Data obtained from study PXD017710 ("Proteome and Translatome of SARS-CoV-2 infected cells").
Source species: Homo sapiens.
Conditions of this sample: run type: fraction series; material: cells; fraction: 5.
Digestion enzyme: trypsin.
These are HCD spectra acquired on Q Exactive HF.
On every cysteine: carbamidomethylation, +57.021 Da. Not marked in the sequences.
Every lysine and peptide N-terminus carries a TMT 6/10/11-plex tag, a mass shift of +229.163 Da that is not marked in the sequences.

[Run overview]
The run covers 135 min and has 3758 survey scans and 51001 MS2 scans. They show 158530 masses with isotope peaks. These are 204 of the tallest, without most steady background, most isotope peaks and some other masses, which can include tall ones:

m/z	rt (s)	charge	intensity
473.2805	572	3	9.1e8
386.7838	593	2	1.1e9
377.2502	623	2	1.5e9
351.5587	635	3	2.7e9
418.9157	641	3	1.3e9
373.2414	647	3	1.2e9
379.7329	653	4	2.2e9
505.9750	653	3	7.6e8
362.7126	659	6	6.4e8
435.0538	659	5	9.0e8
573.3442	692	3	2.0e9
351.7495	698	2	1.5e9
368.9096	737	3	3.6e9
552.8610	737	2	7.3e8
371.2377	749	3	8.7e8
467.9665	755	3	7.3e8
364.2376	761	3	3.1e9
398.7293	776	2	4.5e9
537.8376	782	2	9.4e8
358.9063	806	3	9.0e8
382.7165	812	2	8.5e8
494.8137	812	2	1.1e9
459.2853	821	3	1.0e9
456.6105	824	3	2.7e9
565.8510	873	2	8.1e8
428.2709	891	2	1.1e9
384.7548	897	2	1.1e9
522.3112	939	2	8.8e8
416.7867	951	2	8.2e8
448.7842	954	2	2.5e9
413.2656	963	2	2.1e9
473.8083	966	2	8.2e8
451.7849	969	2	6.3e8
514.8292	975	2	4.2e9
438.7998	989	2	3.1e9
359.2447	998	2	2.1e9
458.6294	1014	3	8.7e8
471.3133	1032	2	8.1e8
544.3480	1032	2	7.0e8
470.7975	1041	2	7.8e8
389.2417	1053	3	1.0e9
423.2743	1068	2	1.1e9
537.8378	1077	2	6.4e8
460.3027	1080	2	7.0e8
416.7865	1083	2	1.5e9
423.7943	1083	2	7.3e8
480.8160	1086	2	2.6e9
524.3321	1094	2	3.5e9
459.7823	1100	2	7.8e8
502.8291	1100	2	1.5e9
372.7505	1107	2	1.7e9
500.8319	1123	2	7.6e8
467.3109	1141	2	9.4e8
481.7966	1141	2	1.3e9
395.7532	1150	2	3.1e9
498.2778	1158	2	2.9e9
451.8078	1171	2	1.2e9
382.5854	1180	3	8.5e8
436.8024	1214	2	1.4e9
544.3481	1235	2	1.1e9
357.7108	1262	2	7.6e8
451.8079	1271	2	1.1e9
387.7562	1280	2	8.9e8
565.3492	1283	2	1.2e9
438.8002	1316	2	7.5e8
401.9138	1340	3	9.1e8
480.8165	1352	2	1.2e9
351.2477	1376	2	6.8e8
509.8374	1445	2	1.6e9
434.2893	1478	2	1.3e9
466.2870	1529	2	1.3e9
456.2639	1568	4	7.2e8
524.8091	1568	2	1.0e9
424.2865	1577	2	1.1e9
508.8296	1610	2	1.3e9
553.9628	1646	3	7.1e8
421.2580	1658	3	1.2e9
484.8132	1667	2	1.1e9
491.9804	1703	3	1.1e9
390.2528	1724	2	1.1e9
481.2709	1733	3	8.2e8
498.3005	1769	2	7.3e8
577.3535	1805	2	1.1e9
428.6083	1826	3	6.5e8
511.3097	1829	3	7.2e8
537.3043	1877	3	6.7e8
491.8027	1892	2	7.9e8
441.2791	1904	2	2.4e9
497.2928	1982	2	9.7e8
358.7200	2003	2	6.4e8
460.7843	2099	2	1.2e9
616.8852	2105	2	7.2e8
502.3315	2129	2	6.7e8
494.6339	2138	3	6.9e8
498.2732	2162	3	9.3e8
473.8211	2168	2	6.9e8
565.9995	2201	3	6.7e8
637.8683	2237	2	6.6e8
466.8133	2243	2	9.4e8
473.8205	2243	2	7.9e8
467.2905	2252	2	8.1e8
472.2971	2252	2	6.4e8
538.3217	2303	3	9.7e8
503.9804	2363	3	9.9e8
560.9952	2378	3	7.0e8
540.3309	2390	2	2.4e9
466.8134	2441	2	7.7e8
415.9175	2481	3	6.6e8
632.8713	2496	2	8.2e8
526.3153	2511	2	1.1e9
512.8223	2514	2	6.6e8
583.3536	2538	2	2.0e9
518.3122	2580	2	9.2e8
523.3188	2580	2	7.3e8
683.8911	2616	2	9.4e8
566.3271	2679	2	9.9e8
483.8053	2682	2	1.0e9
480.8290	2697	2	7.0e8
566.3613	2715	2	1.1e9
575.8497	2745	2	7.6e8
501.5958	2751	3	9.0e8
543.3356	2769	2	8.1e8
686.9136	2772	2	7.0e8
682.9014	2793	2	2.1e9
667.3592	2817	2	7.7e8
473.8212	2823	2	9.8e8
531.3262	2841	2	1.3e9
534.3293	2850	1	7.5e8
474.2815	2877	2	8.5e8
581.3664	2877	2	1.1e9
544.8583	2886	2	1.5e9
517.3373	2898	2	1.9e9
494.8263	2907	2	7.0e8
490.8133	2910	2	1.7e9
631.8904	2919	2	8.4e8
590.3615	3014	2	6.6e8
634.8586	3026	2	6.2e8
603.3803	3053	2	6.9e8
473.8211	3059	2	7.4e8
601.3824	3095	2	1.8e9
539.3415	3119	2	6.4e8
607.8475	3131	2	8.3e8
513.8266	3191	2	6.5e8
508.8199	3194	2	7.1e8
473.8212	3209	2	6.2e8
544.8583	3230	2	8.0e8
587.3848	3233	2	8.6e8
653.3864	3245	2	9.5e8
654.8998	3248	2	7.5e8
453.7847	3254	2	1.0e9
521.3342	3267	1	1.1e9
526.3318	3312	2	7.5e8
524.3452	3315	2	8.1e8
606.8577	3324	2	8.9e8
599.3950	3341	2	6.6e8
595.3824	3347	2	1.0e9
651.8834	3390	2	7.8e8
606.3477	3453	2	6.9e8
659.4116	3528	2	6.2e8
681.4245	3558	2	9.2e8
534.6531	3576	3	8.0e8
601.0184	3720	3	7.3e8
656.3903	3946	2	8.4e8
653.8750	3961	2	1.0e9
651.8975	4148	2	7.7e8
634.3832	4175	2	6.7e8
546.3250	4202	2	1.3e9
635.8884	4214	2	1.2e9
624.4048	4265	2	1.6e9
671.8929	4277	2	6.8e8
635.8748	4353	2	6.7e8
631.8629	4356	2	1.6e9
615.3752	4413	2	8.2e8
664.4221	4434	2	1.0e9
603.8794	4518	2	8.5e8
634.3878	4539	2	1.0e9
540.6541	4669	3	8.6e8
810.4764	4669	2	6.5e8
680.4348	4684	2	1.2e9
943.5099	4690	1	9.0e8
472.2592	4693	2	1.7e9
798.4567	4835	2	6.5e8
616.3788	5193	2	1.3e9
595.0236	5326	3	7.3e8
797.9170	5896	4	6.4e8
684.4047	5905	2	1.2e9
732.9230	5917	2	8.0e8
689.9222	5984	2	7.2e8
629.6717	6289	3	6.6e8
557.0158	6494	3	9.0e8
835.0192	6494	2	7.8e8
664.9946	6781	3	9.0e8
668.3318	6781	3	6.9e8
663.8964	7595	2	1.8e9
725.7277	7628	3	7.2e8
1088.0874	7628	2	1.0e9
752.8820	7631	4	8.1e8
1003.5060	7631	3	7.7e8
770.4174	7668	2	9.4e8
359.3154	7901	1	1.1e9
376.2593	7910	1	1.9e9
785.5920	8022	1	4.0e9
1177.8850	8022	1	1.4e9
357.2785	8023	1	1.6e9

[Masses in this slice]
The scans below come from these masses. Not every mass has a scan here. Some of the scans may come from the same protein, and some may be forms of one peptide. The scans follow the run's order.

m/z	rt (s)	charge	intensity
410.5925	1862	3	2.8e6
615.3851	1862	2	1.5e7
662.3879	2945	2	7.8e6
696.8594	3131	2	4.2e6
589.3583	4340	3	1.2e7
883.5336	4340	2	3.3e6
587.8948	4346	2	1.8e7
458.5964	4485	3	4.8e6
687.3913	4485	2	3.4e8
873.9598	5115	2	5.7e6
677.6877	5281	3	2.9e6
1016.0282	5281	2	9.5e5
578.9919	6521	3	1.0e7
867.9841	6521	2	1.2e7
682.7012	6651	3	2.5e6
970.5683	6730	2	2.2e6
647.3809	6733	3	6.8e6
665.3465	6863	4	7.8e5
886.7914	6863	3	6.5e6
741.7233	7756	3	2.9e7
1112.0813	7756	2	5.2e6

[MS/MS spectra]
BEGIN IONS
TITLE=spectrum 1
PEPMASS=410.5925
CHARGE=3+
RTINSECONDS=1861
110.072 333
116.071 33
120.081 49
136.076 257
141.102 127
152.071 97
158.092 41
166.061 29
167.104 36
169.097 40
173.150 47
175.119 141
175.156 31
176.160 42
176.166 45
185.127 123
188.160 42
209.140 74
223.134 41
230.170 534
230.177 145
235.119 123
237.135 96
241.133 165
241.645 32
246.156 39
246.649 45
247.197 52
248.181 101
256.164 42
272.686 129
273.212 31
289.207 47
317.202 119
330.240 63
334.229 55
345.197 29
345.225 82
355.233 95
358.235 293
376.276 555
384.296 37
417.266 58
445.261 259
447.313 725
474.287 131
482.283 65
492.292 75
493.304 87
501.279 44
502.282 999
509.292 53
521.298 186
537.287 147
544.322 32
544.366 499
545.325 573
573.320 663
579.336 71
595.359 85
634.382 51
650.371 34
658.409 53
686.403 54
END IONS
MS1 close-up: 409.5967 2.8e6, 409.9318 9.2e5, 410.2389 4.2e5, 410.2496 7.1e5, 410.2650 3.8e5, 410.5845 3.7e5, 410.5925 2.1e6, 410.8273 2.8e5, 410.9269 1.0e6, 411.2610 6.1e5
Identified fragments: internal-PA-CO = 141.102, internal-PA = 169.097, internal-AL = 185.127, whole tag = 230.170, y3²⁺ = 272.686, a1 = 289.207, b1 = 317.202, y1 = 376.276, a2 = 417.266, b2 = 445.261, y2 = 447.313, a3 = 474.287, b3 = 502.282, y3 = 544.366, a4 = 545.325, b4 = 573.320, a5 = 658.409, b5 = 686.403
Call: SQGALPAK
How sure: 99%
Other possibilities: none close
Source protein: Unconventional myosin-VIIb (MYO7B, Q6PIF6)

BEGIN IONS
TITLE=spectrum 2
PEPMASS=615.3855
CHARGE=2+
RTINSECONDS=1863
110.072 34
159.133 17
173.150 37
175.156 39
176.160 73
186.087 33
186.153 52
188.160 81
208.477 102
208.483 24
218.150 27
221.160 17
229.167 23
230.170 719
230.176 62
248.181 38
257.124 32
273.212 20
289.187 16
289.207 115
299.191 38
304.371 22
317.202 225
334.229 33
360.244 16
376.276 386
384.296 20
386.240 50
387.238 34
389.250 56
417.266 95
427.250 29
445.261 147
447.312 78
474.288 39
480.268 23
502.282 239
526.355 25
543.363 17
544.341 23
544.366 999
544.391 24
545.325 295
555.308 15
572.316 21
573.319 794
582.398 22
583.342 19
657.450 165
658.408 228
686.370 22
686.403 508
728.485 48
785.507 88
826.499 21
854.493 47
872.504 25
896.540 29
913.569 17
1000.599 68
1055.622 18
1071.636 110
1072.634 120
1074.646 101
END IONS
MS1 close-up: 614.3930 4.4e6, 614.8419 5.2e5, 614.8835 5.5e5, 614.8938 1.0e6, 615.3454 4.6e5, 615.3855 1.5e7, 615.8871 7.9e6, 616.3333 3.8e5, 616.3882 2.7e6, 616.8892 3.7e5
Same neutral mass as scan 1, at another charge and at about the same time. Recurring here: scan 1's b1, b2, b3, b4, b5, y1, y2 and y3.
Identified fragments: internal-QG = 186.087, whole tag = 230.170, internal-QGA = 257.124, a1 = 289.207, b1 = 317.202, y1 = 376.276, a2 = 417.266, b2-H2O = 427.250, b2 = 445.261, y2 = 447.312, a3 = 474.288, b3 = 502.282, y3-H2O = 526.355, y3 = 544.366, a4 = 545.325, b4-H2O = 555.308, b4 = 573.319, y4 = 657.450, a5 = 658.408, b5 = 686.403, y5 = 728.485, y6 = 785.507, a7 = 826.499, b7 = 854.493, y7-NH3 = 896.540, y7 = 913.569
Call: SQGALPAK
How sure: 99%
Other possibilities: none close
Source protein: Unconventional myosin-VIIb (MYO7B, Q6PIF6)

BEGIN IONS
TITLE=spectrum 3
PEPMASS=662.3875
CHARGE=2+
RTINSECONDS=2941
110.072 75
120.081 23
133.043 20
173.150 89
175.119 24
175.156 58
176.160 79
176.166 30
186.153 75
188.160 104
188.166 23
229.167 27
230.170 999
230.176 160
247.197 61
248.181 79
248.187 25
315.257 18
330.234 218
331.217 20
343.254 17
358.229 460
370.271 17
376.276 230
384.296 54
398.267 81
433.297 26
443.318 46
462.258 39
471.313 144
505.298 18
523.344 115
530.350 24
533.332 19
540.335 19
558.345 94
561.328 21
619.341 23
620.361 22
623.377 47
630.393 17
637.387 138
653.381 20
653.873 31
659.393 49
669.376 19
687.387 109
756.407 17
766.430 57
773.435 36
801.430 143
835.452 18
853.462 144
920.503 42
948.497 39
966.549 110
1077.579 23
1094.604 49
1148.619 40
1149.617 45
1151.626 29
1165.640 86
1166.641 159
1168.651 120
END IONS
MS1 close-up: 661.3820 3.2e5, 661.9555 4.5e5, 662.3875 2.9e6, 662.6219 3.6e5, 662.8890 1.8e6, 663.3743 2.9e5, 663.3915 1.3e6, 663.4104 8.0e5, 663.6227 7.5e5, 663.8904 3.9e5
Identified fragments: immonium F = 120.081, whole tag = 230.170, a1 = 330.234, b1 = 358.229, y1 = 376.276, a2 = 443.318, b2 = 471.313, y2 = 523.344, a3 = 530.350, b3-H2O = 540.335, b3 = 558.345, y3-NH3 = 620.361, y3 = 637.387, p-H2O²⁺ = 653.381, p-NH3²⁺ = 653.873, a4 = 659.393, b4-H2O = 669.376, b4 = 687.387, y4 = 766.430, a5 = 773.435, b5 = 801.430, y5-H2O = 835.452, y5 = 853.462, a6 = 920.503, b6 = 948.497, y6 = 966.549
Call: QLSENFK
How sure: 99%
Other possibilities: none close
Source protein: Unconventional myosin-VIIb (MYO7B, Q6PIF6)

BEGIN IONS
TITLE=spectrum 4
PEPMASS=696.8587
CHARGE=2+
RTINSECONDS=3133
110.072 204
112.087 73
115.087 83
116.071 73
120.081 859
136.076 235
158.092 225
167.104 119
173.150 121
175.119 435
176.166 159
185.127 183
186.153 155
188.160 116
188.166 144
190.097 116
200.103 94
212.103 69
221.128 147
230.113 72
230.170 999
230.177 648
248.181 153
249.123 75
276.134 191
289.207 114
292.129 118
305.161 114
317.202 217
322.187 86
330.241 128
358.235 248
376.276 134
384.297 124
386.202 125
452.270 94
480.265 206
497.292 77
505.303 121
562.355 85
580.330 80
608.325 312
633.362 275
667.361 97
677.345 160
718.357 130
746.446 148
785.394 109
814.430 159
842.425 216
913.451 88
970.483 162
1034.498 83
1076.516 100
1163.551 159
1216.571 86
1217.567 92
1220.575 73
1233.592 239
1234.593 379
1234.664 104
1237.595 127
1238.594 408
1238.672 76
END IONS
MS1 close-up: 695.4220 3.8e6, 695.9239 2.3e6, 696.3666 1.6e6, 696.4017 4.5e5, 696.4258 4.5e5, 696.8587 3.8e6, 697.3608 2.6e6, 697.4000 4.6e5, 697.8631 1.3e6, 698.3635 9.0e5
Identified fragments: immonium R-NH3 = 112.087, immonium F = 120.081, immonium Y = 136.076, y1-NH3 = 158.092, y1 = 175.119, whole tag = 230.170, a1 = 289.207, y2-NH3 = 305.161, b1 = 317.202, y2 = 322.187, a2 = 452.270, b2 = 480.265, a3 = 580.330, b3 = 608.325, b4-H2O = 677.345, y6 = 785.394, a5 = 814.430, b5 = 842.425, y7 = 913.451, b6 = 970.483, y8 = 1076.516
Call: SYQSFQTFR
How sure: 99%
Other possibilities: none close
Source protein: General transcription factor 3C polypeptide 1 (GTF3C1, Q12789)

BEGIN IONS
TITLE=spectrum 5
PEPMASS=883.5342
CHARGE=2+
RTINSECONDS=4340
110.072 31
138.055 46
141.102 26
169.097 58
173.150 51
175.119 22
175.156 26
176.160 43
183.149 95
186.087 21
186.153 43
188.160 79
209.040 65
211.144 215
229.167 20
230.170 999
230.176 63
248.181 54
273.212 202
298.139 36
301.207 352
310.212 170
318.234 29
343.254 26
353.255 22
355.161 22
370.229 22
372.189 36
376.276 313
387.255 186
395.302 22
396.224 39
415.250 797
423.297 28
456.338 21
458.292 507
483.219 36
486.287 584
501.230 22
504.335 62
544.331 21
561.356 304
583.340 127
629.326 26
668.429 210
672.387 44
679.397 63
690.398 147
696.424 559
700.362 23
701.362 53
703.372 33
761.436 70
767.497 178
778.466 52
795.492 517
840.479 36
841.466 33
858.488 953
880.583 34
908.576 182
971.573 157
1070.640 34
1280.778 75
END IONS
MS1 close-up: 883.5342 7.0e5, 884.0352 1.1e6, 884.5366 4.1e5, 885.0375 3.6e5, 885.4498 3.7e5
Identified fragments: internal-AP-CO = 141.102, internal-AP = 169.097, internal-PL-CO = 183.149, internal-NA = 186.087, internal-PL = 211.144, whole tag = 230.170, a1 = 273.212, internal-PAE = 298.139, b1 = 301.207, internal-PLV = 310.212, internal-PAEG = 355.161, y1 = 376.276, a2 = 387.255, internal-NAPL = 396.224, b2 = 415.250, internal-PLVI = 423.297, a3 = 458.292, internal-PAEGQ = 483.219, b3 = 486.287, y2 = 504.335, y3-NH3 = 544.331, y3 = 561.356, b4 = 583.340, a5 = 668.429, y4-H2O = 672.387, b5-NH3 = 679.397, y4 = 690.398, b5 = 696.424, y5 = 761.436, a6 = 767.497, b6-NH3 = 778.466, b6 = 795.492, y6-H2O = 840.479, y6-NH3 = 841.466, y6 = 858.488, a7 = 880.583, b7 = 908.576, y7 = 971.573, y8 = 1070.640, y10 = 1280.778
Call: ANAPLVIPAEGQK
How sure: 99%
Other possibilities: none close
Source protein: Unconventional myosin-VIIb (MYO7B, Q6PIF6)

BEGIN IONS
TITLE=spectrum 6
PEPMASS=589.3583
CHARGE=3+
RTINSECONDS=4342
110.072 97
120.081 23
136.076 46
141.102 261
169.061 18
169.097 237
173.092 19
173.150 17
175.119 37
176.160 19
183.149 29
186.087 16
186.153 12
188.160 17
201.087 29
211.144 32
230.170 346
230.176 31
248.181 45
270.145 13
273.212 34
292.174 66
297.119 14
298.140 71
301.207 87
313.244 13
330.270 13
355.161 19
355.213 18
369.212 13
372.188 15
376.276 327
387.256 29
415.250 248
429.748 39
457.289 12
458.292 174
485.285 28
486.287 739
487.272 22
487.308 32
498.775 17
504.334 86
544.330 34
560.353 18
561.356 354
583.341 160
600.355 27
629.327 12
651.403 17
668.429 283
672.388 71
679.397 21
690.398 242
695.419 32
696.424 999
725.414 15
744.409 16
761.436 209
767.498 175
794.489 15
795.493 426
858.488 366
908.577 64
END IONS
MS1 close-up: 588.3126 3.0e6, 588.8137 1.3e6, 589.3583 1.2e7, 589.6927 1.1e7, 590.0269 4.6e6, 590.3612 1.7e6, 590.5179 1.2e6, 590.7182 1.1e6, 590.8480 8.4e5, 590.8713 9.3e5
The same neutral mass as scan 5, at another charge and at about the same time. The peaks in common include scan 5's b6, b7, y1, y2, y3, y4, y5 and y6.
Identified fragments: internal-AP-CO = 141.102, internal-AP = 169.097, internal-AE-CO = 173.092, internal-PL-CO = 183.149, internal-NA = 186.087, internal-AE = 201.087, internal-PL = 211.144, whole tag = 230.170, a1 = 273.212, internal-PAE = 298.140, b1 = 301.207, internal-PAEG = 355.161, y1 = 376.276, a2 = 387.256, b2 = 415.250, y6²⁺ = 429.748, a3 = 458.292, b3 = 486.287, y2-NH3 = 487.308, y2 = 504.334, y3-NH3 = 544.330, y3 = 561.356, b4 = 583.341, a5 = 668.429, y4-H2O = 672.388, b5-NH3 = 679.397, y4 = 690.398, b5 = 696.424, y5-NH3 = 744.409, y5 = 761.436, a6 = 767.498, b6 = 795.493, y6 = 858.488, b7 = 908.577
Call: ANAPLVIPAEGQK
How sure: 99%
Other possibilities: none close
Source protein: Unconventional myosin-VIIb (MYO7B, Q6PIF6)

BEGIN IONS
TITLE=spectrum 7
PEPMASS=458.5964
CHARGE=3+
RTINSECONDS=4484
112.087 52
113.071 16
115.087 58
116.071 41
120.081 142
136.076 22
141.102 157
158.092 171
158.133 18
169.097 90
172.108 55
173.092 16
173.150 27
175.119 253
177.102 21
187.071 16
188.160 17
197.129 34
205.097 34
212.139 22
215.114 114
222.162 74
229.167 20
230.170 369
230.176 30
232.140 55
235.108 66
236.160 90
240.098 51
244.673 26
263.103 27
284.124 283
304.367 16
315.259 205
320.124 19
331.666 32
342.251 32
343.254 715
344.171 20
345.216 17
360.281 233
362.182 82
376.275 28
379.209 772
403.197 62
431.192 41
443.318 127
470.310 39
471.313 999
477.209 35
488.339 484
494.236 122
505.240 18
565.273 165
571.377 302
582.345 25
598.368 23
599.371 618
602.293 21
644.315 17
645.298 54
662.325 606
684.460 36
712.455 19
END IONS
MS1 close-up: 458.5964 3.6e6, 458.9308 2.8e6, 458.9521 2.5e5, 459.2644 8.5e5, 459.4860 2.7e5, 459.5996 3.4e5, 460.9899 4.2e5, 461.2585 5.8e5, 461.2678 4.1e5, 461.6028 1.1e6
Identified fragments: immonium R-NH3 = 112.087, immonium F = 120.081, internal-PA-CO = 141.102, y1-NH3 = 158.092, internal-PA = 169.097, y1 = 175.119, internal-FG-CO = 177.102, internal-AD = 187.071, internal-FG = 205.097, y2-NH3 = 215.114, whole tag = 230.170, y2 = 232.140, internal-DF-CO = 235.108, internal-DF = 263.103, internal-PAD = 284.124, a1 = 315.259, internal-DFG = 320.124, y6²⁺ = 331.666, b1 = 343.254, y3-NH3 = 362.182, y3 = 379.209, internal-PADF = 431.192, a2 = 443.318, b2 = 471.313, y4-NH3 = 477.209, y4 = 494.236, y5 = 565.273, a3 = 571.377, b3-NH3 = 582.345, b3 = 599.371, y6-H2O = 644.315, y6-NH3 = 645.298, y6 = 662.325, a4 = 684.460, b4 = 712.455
Call: LQQLPADFGR
How sure: 99%
Other possibilities: none close
Source protein: Leucine-rich repeat-containing protein 59 (LRRC59, Q96AG4)

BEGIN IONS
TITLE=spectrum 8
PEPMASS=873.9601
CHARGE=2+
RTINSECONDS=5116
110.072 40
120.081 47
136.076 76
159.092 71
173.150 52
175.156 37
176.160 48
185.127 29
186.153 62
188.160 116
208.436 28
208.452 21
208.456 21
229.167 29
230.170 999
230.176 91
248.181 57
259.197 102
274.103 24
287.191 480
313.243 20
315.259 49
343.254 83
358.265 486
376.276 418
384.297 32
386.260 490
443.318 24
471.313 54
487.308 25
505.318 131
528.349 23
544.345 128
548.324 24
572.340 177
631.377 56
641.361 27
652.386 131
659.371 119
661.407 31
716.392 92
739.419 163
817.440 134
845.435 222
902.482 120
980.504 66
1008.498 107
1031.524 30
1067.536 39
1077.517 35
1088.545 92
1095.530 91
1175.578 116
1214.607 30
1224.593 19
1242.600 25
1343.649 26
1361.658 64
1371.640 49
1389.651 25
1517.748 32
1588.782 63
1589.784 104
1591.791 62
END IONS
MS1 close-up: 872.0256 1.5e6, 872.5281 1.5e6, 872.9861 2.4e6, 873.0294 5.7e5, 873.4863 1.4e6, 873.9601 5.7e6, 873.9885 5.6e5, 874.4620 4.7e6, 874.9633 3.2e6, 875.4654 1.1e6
Identified fragments: immonium F = 120.081, immonium Y = 136.076, immonium W = 159.092, whole tag = 230.170, a1 = 259.197, internal-SGE = 274.103, b1 = 287.191, a2 = 358.265, y1 = 376.276, b2 = 386.260, y2-H2O = 487.308, y2 = 505.318, a3 = 544.345, b3 = 572.340, a4 = 631.377, b4-H2O = 641.361, y3 = 652.386, b4 = 659.371, b5 = 716.392, y4 = 739.419, a6 = 817.440, b6 = 845.435, y5 = 902.482, a7 = 980.504, b7 = 1008.498, y6 = 1031.524, a8 = 1067.536, b8-H2O = 1077.517, y7 = 1088.545, b8 = 1095.530, y8 = 1175.578, a9 = 1214.607, b9-H2O = 1224.593, b9 = 1242.600, y9-H2O = 1343.649, y9 = 1361.658, b10 = 1371.640
Call: GVWSGEYSFEK
How sure: 99%
Other possibilities: none close
Source protein: Unconventional myosin-VIIb (MYO7B, Q6PIF6)

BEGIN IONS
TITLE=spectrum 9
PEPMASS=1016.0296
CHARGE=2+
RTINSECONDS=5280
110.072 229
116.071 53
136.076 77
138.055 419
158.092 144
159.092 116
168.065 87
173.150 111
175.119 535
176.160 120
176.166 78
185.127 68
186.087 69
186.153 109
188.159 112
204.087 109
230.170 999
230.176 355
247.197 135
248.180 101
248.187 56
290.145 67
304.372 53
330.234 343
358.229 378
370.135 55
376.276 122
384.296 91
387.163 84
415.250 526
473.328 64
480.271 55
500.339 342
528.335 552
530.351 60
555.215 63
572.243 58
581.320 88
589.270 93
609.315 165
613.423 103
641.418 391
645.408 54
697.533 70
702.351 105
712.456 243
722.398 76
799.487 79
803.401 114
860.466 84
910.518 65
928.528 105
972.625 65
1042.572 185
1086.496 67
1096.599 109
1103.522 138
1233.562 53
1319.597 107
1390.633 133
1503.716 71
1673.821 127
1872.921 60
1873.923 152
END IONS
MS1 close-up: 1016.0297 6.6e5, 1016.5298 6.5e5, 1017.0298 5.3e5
Identified fragments: y1-NH3 = 158.092, immonium W = 159.092, y1 = 175.119, internal-LA = 185.127, internal-GQ = 186.087, whole tag = 230.170, y2 = 290.145, a1 = 330.234, b1 = 358.229, y3-NH3 = 387.163, b2 = 415.250, a3 = 500.339, b3 = 528.335, y5-NH3 = 572.243, y5 = 589.270, a4 = 613.423, b4 = 641.418, y6 = 702.351, b5 = 712.456, b6 = 799.487, y7 = 803.401, b7-H2O = 910.518, b7 = 928.528, b8 = 1042.572, y9-NH3 = 1086.496, y9 = 1103.522, y11 = 1319.597, y12 = 1390.633, y13 = 1503.716, y15 = 1673.821
Call: QGLLASENWTLGQNDR
How sure: 99%
Other possibilities: none close
Source protein: Unconventional myosin-VIIb (MYO7B, Q6PIF6)

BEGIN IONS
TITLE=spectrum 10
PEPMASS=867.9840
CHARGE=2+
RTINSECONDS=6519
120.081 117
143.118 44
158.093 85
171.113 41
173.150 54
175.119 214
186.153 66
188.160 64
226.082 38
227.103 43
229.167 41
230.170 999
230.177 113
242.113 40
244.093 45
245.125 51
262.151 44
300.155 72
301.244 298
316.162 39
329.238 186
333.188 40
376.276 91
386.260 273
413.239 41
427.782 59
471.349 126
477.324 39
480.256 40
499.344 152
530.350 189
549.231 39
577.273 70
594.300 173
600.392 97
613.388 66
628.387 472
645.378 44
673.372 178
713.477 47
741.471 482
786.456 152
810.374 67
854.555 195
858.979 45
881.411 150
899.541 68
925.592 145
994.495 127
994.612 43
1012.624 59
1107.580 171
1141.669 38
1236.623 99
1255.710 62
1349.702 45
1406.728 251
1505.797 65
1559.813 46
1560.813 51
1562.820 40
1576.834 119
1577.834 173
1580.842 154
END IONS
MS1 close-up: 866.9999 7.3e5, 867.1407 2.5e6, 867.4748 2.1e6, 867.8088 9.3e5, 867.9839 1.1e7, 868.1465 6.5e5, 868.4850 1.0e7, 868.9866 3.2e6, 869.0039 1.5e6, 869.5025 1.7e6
Identified fragments: immonium F = 120.081, internal-GL-CO = 143.118, y1-NH3 = 158.093, internal-GL = 171.113, y1 = 175.119, internal-EN-H2O = 226.082, whole tag = 230.170, internal-EN = 244.093, y2-NH3 = 245.125, y2 = 262.151, internal-GLE = 300.155, a1 = 301.244, y3-NH3 = 316.162, b1 = 329.238, y3 = 333.188, b2 = 386.260, internal-GLEL = 413.239, a3 = 471.349, y4 = 480.256, b3 = 499.344, y5-NH3 = 577.273, y5 = 594.300, a4 = 600.392, b4 = 628.387, a5 = 713.477, b5 = 741.471, y7 = 810.374, b6 = 854.555, p-H2O²⁺ = 858.979, y8 = 881.411, b7 = 925.592, y9 = 994.495, b8-H2O = 994.612, b8 = 1012.624, y10 = 1107.580, b9 = 1141.669, y11 = 1236.623, b10 = 1255.710, y12 = 1349.702, y13 = 1406.728
Call: VGLELIASENFASR
How sure: 99%
Other possibilities: none close
Source protein: Serine hydroxymethyltransferase, cytosolic (SHMT1, P34896)

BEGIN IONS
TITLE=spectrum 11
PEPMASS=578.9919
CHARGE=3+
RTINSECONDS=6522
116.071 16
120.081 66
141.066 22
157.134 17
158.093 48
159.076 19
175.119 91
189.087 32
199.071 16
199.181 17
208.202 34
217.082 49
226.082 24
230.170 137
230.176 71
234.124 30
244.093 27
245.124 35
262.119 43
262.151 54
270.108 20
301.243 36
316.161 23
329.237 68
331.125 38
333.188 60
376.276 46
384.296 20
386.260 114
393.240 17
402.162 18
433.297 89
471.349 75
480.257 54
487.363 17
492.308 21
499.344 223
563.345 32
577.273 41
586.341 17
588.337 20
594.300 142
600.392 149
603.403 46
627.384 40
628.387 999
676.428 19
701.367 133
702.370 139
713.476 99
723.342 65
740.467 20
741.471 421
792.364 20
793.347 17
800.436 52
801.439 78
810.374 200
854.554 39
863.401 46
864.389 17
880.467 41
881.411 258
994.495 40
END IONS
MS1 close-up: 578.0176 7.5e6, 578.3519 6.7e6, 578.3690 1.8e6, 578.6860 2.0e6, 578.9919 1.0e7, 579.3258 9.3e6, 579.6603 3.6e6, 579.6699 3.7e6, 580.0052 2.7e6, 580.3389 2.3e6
Same neutral mass as scan 10, at another charge and at about the same time. The peaks in common include that scan's y1, y2, y3, y4, y5, y7, y8 and y9.
Identified fragments: immonium F = 120.081, internal-AS-H2O = 141.066, y1-NH3 = 158.093, internal-AS = 159.076, y1 = 175.119, internal-SE-CO = 189.087, internal-SE-H2O = 199.071, internal-SE = 217.082, internal-EN-H2O = 226.082, whole tag = 230.170, internal-NF-CO = 234.124, internal-EN = 244.093, y2-NH3 = 245.124, internal-NF = 262.119, y2 = 262.151, a1 = 301.243, y3-NH3 = 316.161, b1 = 329.237, internal-SEN = 331.125, y3 = 333.188, b2 = 386.260, internal-ASEN = 402.162, a3 = 471.349, y4 = 480.257, b3 = 499.344, y5-NH3 = 577.273, y5 = 594.300, a4 = 600.392, b4 = 628.387, a5 = 713.476, y6 = 723.342, b5 = 741.471, y7-H2O = 792.364, y7-NH3 = 793.347, y7 = 810.374, b6 = 854.554, y8-H2O = 863.401, y8-NH3 = 864.389, y8 = 881.411, y9 = 994.495
Call: VGLELIASENFASR
How sure: 99%
Other possibilities: none close
Source protein: Serine hydroxymethyltransferase, cytosolic (SHMT1, P34896)

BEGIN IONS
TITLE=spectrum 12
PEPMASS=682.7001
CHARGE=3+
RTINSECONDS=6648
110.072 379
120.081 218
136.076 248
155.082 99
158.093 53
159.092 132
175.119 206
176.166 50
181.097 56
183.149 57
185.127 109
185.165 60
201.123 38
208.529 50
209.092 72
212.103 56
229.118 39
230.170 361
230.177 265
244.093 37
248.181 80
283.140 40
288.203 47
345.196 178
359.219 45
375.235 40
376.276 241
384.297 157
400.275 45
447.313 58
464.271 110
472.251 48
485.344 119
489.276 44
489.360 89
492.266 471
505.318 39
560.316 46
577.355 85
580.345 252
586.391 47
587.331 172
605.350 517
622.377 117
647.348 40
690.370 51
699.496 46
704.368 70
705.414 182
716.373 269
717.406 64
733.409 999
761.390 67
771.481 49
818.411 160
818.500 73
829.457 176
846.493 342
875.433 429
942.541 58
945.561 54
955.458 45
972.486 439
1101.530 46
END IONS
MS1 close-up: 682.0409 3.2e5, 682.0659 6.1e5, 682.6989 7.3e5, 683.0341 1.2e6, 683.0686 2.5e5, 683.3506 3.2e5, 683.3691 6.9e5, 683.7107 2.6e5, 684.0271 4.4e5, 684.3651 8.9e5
Identified fragments: immonium F = 120.081, internal-PG = 155.082, y1-NH3 = 158.093, y1 = 175.119, internal-SL = 201.123, internal-PGG = 212.103, internal-VE = 229.118, whole tag = 230.170, y2 = 288.203, b1 = 345.196, y3 = 375.235, a2 = 464.271, y4-NH3 = 472.251, y4 = 489.276, b2 = 492.266, y5 = 560.316, a3 = 577.355, b3 = 605.350, y6 = 647.348, y7 = 704.368, a4 = 705.414, b4 = 733.409, y8 = 761.390, y9 = 818.411, a5 = 818.500, b5 = 846.493, y10 = 875.433, b6 = 945.561, y11-NH3 = 955.458, y11 = 972.486, y12 = 1101.530
Call: DFLQLVEPGGGGSANSLR
How sure: 99%
Other possibilities: none close
Source protein: Semaphorin-3B (SEMA3B, Q13214)

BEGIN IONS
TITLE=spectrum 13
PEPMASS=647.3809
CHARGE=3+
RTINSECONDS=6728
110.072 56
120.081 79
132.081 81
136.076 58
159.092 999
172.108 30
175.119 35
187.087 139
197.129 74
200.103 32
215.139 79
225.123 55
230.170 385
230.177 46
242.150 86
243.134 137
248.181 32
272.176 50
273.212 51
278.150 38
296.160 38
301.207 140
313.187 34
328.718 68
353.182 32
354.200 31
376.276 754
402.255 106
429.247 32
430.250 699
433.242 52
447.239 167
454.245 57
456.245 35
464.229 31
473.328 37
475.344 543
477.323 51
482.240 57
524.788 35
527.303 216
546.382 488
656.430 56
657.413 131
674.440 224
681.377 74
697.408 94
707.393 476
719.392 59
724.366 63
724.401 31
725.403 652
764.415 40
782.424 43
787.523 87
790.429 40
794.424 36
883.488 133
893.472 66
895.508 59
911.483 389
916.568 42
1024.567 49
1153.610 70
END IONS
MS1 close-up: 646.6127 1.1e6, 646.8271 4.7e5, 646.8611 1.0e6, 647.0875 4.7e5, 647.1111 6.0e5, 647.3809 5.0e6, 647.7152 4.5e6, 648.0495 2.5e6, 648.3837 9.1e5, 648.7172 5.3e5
Identified fragments: immonium W = 159.092, internal-QA-CO = 172.108, internal-QA = 200.103, internal-LE-CO = 215.139, internal-LE-H2O = 225.123, whole tag = 230.170, internal-LQ = 242.150, internal-LE = 243.134, a1 = 273.212, internal-PPT-H2O = 278.150, internal-PPT = 296.160, b1 = 301.207, internal-LQA = 313.187, y1 = 376.276, a2 = 402.255, b2 = 430.250, y2 = 475.344, internal-PPTW = 482.240, b3 = 527.303, y3 = 546.382, y4-H2O = 656.430, y4-NH3 = 657.413, y4 = 674.440, a5 = 697.408, b5-H2O = 707.393, internal-PPTWLE = 724.366, b5 = 725.403, y5 = 787.523, a6 = 883.488, b6-H2O = 893.472, b6 = 911.483, y6 = 916.568, b7 = 1024.567, b8 = 1153.610
Call: AEPPTWLELQAVK
How sure: 99%
Other possibilities: none close
Source protein: Unconventional myosin-VIIb (MYO7B, Q6PIF6)

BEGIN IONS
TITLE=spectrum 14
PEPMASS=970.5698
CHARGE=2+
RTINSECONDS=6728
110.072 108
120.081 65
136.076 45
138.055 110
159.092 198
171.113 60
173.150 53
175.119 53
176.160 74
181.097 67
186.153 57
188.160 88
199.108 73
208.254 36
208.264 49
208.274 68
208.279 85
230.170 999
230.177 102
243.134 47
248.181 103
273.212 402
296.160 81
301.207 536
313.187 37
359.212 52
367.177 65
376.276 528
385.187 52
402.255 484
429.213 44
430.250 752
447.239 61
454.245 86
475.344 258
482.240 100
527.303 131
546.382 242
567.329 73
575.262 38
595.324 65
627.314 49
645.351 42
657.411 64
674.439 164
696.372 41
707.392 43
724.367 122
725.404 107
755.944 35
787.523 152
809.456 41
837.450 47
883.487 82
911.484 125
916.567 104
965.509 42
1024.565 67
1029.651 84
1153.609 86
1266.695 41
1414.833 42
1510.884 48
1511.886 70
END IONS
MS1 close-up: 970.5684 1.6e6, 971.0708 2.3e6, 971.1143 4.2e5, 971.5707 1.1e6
The same neutral mass as scan 13, at another charge and at about the same time. Shared peaks include that scan's b7, b8, y1, y2, y3, y4, y5 and y6.
Identified fragments: immonium W = 159.092, internal-AV = 171.113, internal-PT-H2O = 181.097, internal-PT = 199.108, whole tag = 230.170, internal-LE = 243.134, a1 = 273.212, internal-PPT = 296.160, b1 = 301.207, internal-LQA = 313.187, internal-PTW-H2O = 367.177, y1 = 376.276, internal-PTW = 385.187, a2 = 402.255, internal-WLE = 429.213, b2 = 430.250, y2 = 475.344, internal-PPTW = 482.240, b3 = 527.303, y3 = 546.382, internal-PPTWL = 595.324, internal-PTWLE = 627.314, y4-NH3 = 657.411, y4 = 674.439, b5-H2O = 707.392, internal-PPTWLE = 724.367, b5 = 725.404, y11²⁺ = 755.944, y5 = 787.523, a6 = 883.487, b6 = 911.484, y6 = 916.567, b7 = 1024.565, y7 = 1029.651, b8 = 1153.609, b9 = 1266.695, y11 = 1510.884, y11 13C = 1511.886
Call: AEPPTWLELQAVK
How sure: 99%
Other possibilities: none close
Source protein: Unconventional myosin-VIIb (MYO7B, Q6PIF6)

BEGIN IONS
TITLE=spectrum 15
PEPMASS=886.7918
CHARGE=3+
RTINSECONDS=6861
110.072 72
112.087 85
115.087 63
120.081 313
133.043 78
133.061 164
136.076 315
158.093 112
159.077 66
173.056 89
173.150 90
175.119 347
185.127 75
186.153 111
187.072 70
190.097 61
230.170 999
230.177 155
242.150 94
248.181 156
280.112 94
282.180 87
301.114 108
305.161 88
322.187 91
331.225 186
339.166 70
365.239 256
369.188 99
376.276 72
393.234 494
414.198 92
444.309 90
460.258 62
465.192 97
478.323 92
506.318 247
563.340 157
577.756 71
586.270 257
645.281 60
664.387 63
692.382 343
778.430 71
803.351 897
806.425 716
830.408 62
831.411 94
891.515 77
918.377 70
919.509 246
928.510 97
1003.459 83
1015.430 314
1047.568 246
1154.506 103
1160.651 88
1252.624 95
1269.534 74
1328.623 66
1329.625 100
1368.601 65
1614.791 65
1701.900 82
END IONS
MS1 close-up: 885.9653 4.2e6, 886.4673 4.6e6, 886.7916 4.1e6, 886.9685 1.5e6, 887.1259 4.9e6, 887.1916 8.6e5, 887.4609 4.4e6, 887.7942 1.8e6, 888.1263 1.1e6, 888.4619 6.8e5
Identified fragments: immonium R-NH3 = 112.087, immonium F = 120.081, immonium C(cam) = 133.043, immonium Y = 136.076, y1-NH3 = 158.093, internal-GT = 159.077, internal-DG = 173.056, y1 = 175.119, internal-GE = 187.072, whole tag = 230.170, internal-LQ = 242.150, internal-GEN = 301.114, y2-NH3 = 305.161, y2 = 322.187, a1 = 365.239, internal-DRP = 369.188, b1 = 393.234, internal-IGEN = 414.198, y3-NH3 = 465.192, a2 = 478.323, b2 = 506.318, b3 = 563.340, y9-NH3²⁺ = 577.756, y9²⁺ = 586.270, y4 = 645.281, a4 = 664.387, b4 = 692.382, a5 = 778.430, y6 = 803.351, b5 = 806.425, a6 = 891.515, y7 = 918.377, b6 = 919.509, b14²⁺ = 928.510, y8 = 1015.430, b7 = 1047.568, y9-NH3 = 1154.506, b8 = 1160.651, y10-NH3 = 1269.534, y11-NH3 = 1368.601
Call: YIGENLQLLVDRPDGTYCFR
How sure: 99%
Other possibilities: none close
Source protein: 60S ribosome subunit biogenesis protein NIP7 homolog (NIP7, Q9Y221)

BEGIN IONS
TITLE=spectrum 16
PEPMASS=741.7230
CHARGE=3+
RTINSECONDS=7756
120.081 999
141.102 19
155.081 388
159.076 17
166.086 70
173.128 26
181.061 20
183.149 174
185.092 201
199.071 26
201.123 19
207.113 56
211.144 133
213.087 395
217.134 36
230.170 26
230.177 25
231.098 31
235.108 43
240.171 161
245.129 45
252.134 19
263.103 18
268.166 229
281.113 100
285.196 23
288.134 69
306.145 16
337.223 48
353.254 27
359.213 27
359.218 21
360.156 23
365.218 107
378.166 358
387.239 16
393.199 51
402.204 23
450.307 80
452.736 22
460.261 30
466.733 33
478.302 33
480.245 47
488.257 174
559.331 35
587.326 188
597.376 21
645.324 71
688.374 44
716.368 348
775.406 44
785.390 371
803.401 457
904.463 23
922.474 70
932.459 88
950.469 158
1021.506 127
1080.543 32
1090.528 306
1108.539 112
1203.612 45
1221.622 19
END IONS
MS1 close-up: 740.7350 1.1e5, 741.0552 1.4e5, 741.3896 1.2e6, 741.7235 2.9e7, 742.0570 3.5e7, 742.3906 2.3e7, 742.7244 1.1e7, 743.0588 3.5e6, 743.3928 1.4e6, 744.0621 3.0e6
Identified fragments: immonium F = 120.081, internal-PG = 155.081, internal-AS = 159.076, y1 = 166.086, internal-SL-CO = 173.128, internal-PL-CO = 183.149, internal-PD-CO = 185.092, internal-SL = 201.123, internal-SF-CO = 207.113, internal-PL = 211.144, internal-PD = 213.087, internal-FP-CO = 217.134, whole tag = 230.170, internal-SF = 235.108, internal-FP = 245.129, y2-H2O = 263.103, internal-LPG = 268.166, y2 = 281.113, internal-SFA-H2O = 288.134, internal-SFA = 306.145, b1 = 359.213, y3-H2O = 360.156, internal-PLPG = 365.218, y3 = 378.166, a2 = 460.261, internal-PLPGL = 478.302, internal-PGLPD = 480.245, b2 = 488.257, a3 = 559.331, b3 = 587.326, y6 = 645.324, a4 = 688.374, b4 = 716.368, a5 = 775.406, b5-H2O = 785.390, b5 = 803.401, a6 = 922.474, b6-H2O = 932.459, b6 = 950.469, b7 = 1021.506, a8 = 1080.543, b8-H2O = 1090.528, b8 = 1108.539, b9-H2O = 1203.612, b9 = 1221.622
Call: EEVESFASLFPLPGLPDF
How sure: 99%
Other possibilities: none close
Source protein: Serine hydroxymethyltransferase, cytosolic (SHMT1, P34896)

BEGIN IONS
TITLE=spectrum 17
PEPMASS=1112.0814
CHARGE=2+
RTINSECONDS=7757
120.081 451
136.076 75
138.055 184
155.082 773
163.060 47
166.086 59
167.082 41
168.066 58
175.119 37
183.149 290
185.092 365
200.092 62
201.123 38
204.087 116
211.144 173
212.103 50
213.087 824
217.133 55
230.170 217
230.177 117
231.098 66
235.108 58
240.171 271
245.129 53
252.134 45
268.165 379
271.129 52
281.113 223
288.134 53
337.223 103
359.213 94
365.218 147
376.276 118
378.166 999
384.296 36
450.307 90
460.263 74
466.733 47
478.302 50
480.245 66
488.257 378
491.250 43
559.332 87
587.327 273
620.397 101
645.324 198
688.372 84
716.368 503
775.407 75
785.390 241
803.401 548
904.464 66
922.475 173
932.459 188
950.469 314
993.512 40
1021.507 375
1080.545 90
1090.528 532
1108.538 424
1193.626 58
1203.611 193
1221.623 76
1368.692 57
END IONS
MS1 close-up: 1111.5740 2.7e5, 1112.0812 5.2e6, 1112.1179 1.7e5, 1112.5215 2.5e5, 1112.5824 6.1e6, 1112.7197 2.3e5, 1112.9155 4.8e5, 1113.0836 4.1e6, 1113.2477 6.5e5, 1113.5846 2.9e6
The same neutral mass as scan 16, in a different charge state and at about the same time. Shared peaks include that scan's b6, b7, b8, b9, y1, y2, y3 and y6.
Identified fragments: immonium F = 120.081, internal-PG = 155.082, y1 = 166.086, internal-PL-CO = 183.149, internal-PD-CO = 185.092, internal-SL = 201.123, internal-PL = 211.144, internal-PD = 213.087, internal-FP-CO = 217.133, whole tag = 230.170, internal-SF = 235.108, internal-FP = 245.129, internal-LPG = 268.165, y2 = 281.113, b1 = 359.213, internal-PLPG = 365.218, y3 = 378.166, a2 = 460.263, internal-PLPGL = 478.302, internal-PGLPD = 480.245, b2 = 488.257, y4 = 491.250, a3 = 559.332, b3 = 587.327, y6 = 645.324, a4 = 688.372, b4 = 716.368, a5 = 775.407, b5-H2O = 785.390, b5 = 803.401, a6 = 922.475, b6-H2O = 932.459, b6 = 950.469, a7 = 993.512, b7 = 1021.507, a8 = 1080.545, b8-H2O = 1090.528, b8 = 1108.538, a9 = 1193.626, b9-H2O = 1203.611, b9 = 1221.623, b10 = 1368.692
Call: EEVESFASLFPLPGLPDF
How sure: 99%
Other possibilities: none close
Source protein: Serine hydroxymethyltransferase, cytosolic (SHMT1, P34896)

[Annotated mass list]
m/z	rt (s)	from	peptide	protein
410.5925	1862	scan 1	SQGALPAK	MYO7B
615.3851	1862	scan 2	SQGALPAK	MYO7B
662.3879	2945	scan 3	QLSENFK	MYO7B
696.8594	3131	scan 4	SYQSFQTFR	GTF3C1
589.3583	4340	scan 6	ANAPLVIPAEGQK	MYO7B
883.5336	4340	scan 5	ANAPLVIPAEGQK	MYO7B
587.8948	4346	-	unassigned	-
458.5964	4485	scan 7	LQQLPADFGR	LRRC59
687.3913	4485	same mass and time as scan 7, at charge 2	LQQLPADFGR	LRRC59
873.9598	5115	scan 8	GVWSGEYSFEK	MYO7B
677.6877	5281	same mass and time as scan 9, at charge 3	QGLLASENWTLGQNDR	MYO7B
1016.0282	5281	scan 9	QGLLASENWTLGQNDR	MYO7B
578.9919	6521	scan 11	VGLELIASENFASR	SHMT1
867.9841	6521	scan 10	VGLELIASENFASR	SHMT1
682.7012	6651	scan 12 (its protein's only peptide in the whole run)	DFLQLVEPGGGGSANSLR	SEMA3B (rests on one peptide)
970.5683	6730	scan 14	AEPPTWLELQAVK	MYO7B
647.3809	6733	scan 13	AEPPTWLELQAVK	MYO7B
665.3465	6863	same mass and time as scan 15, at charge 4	YIGENLQLLVDRPDGTYCFR	NIP7
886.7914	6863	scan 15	YIGENLQLLVDRPDGTYCFR	NIP7
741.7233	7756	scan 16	EEVESFASLFPLPGLPDF	SHMT1
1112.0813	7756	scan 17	EEVESFASLFPLPGLPDF	SHMT1

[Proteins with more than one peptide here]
- Scans 1, 2, 3, 5, 6, 8, 9, 13 and 14: 6 peptides of Unconventional myosin-VIIb (MYO7B, Q6PIF6). These scans cover residues 880-900, 1117-1123, 1180-1192, 1313-1323 and 1535-1550 of its 2116 residues.
- Scans 10, 11, 16 and 17: 2 peptides of Serine hydroxymethyltransferase, cytosolic (SHMT1, P34896). These scans cover residues 46-59 and 466-483 of its 483 residues.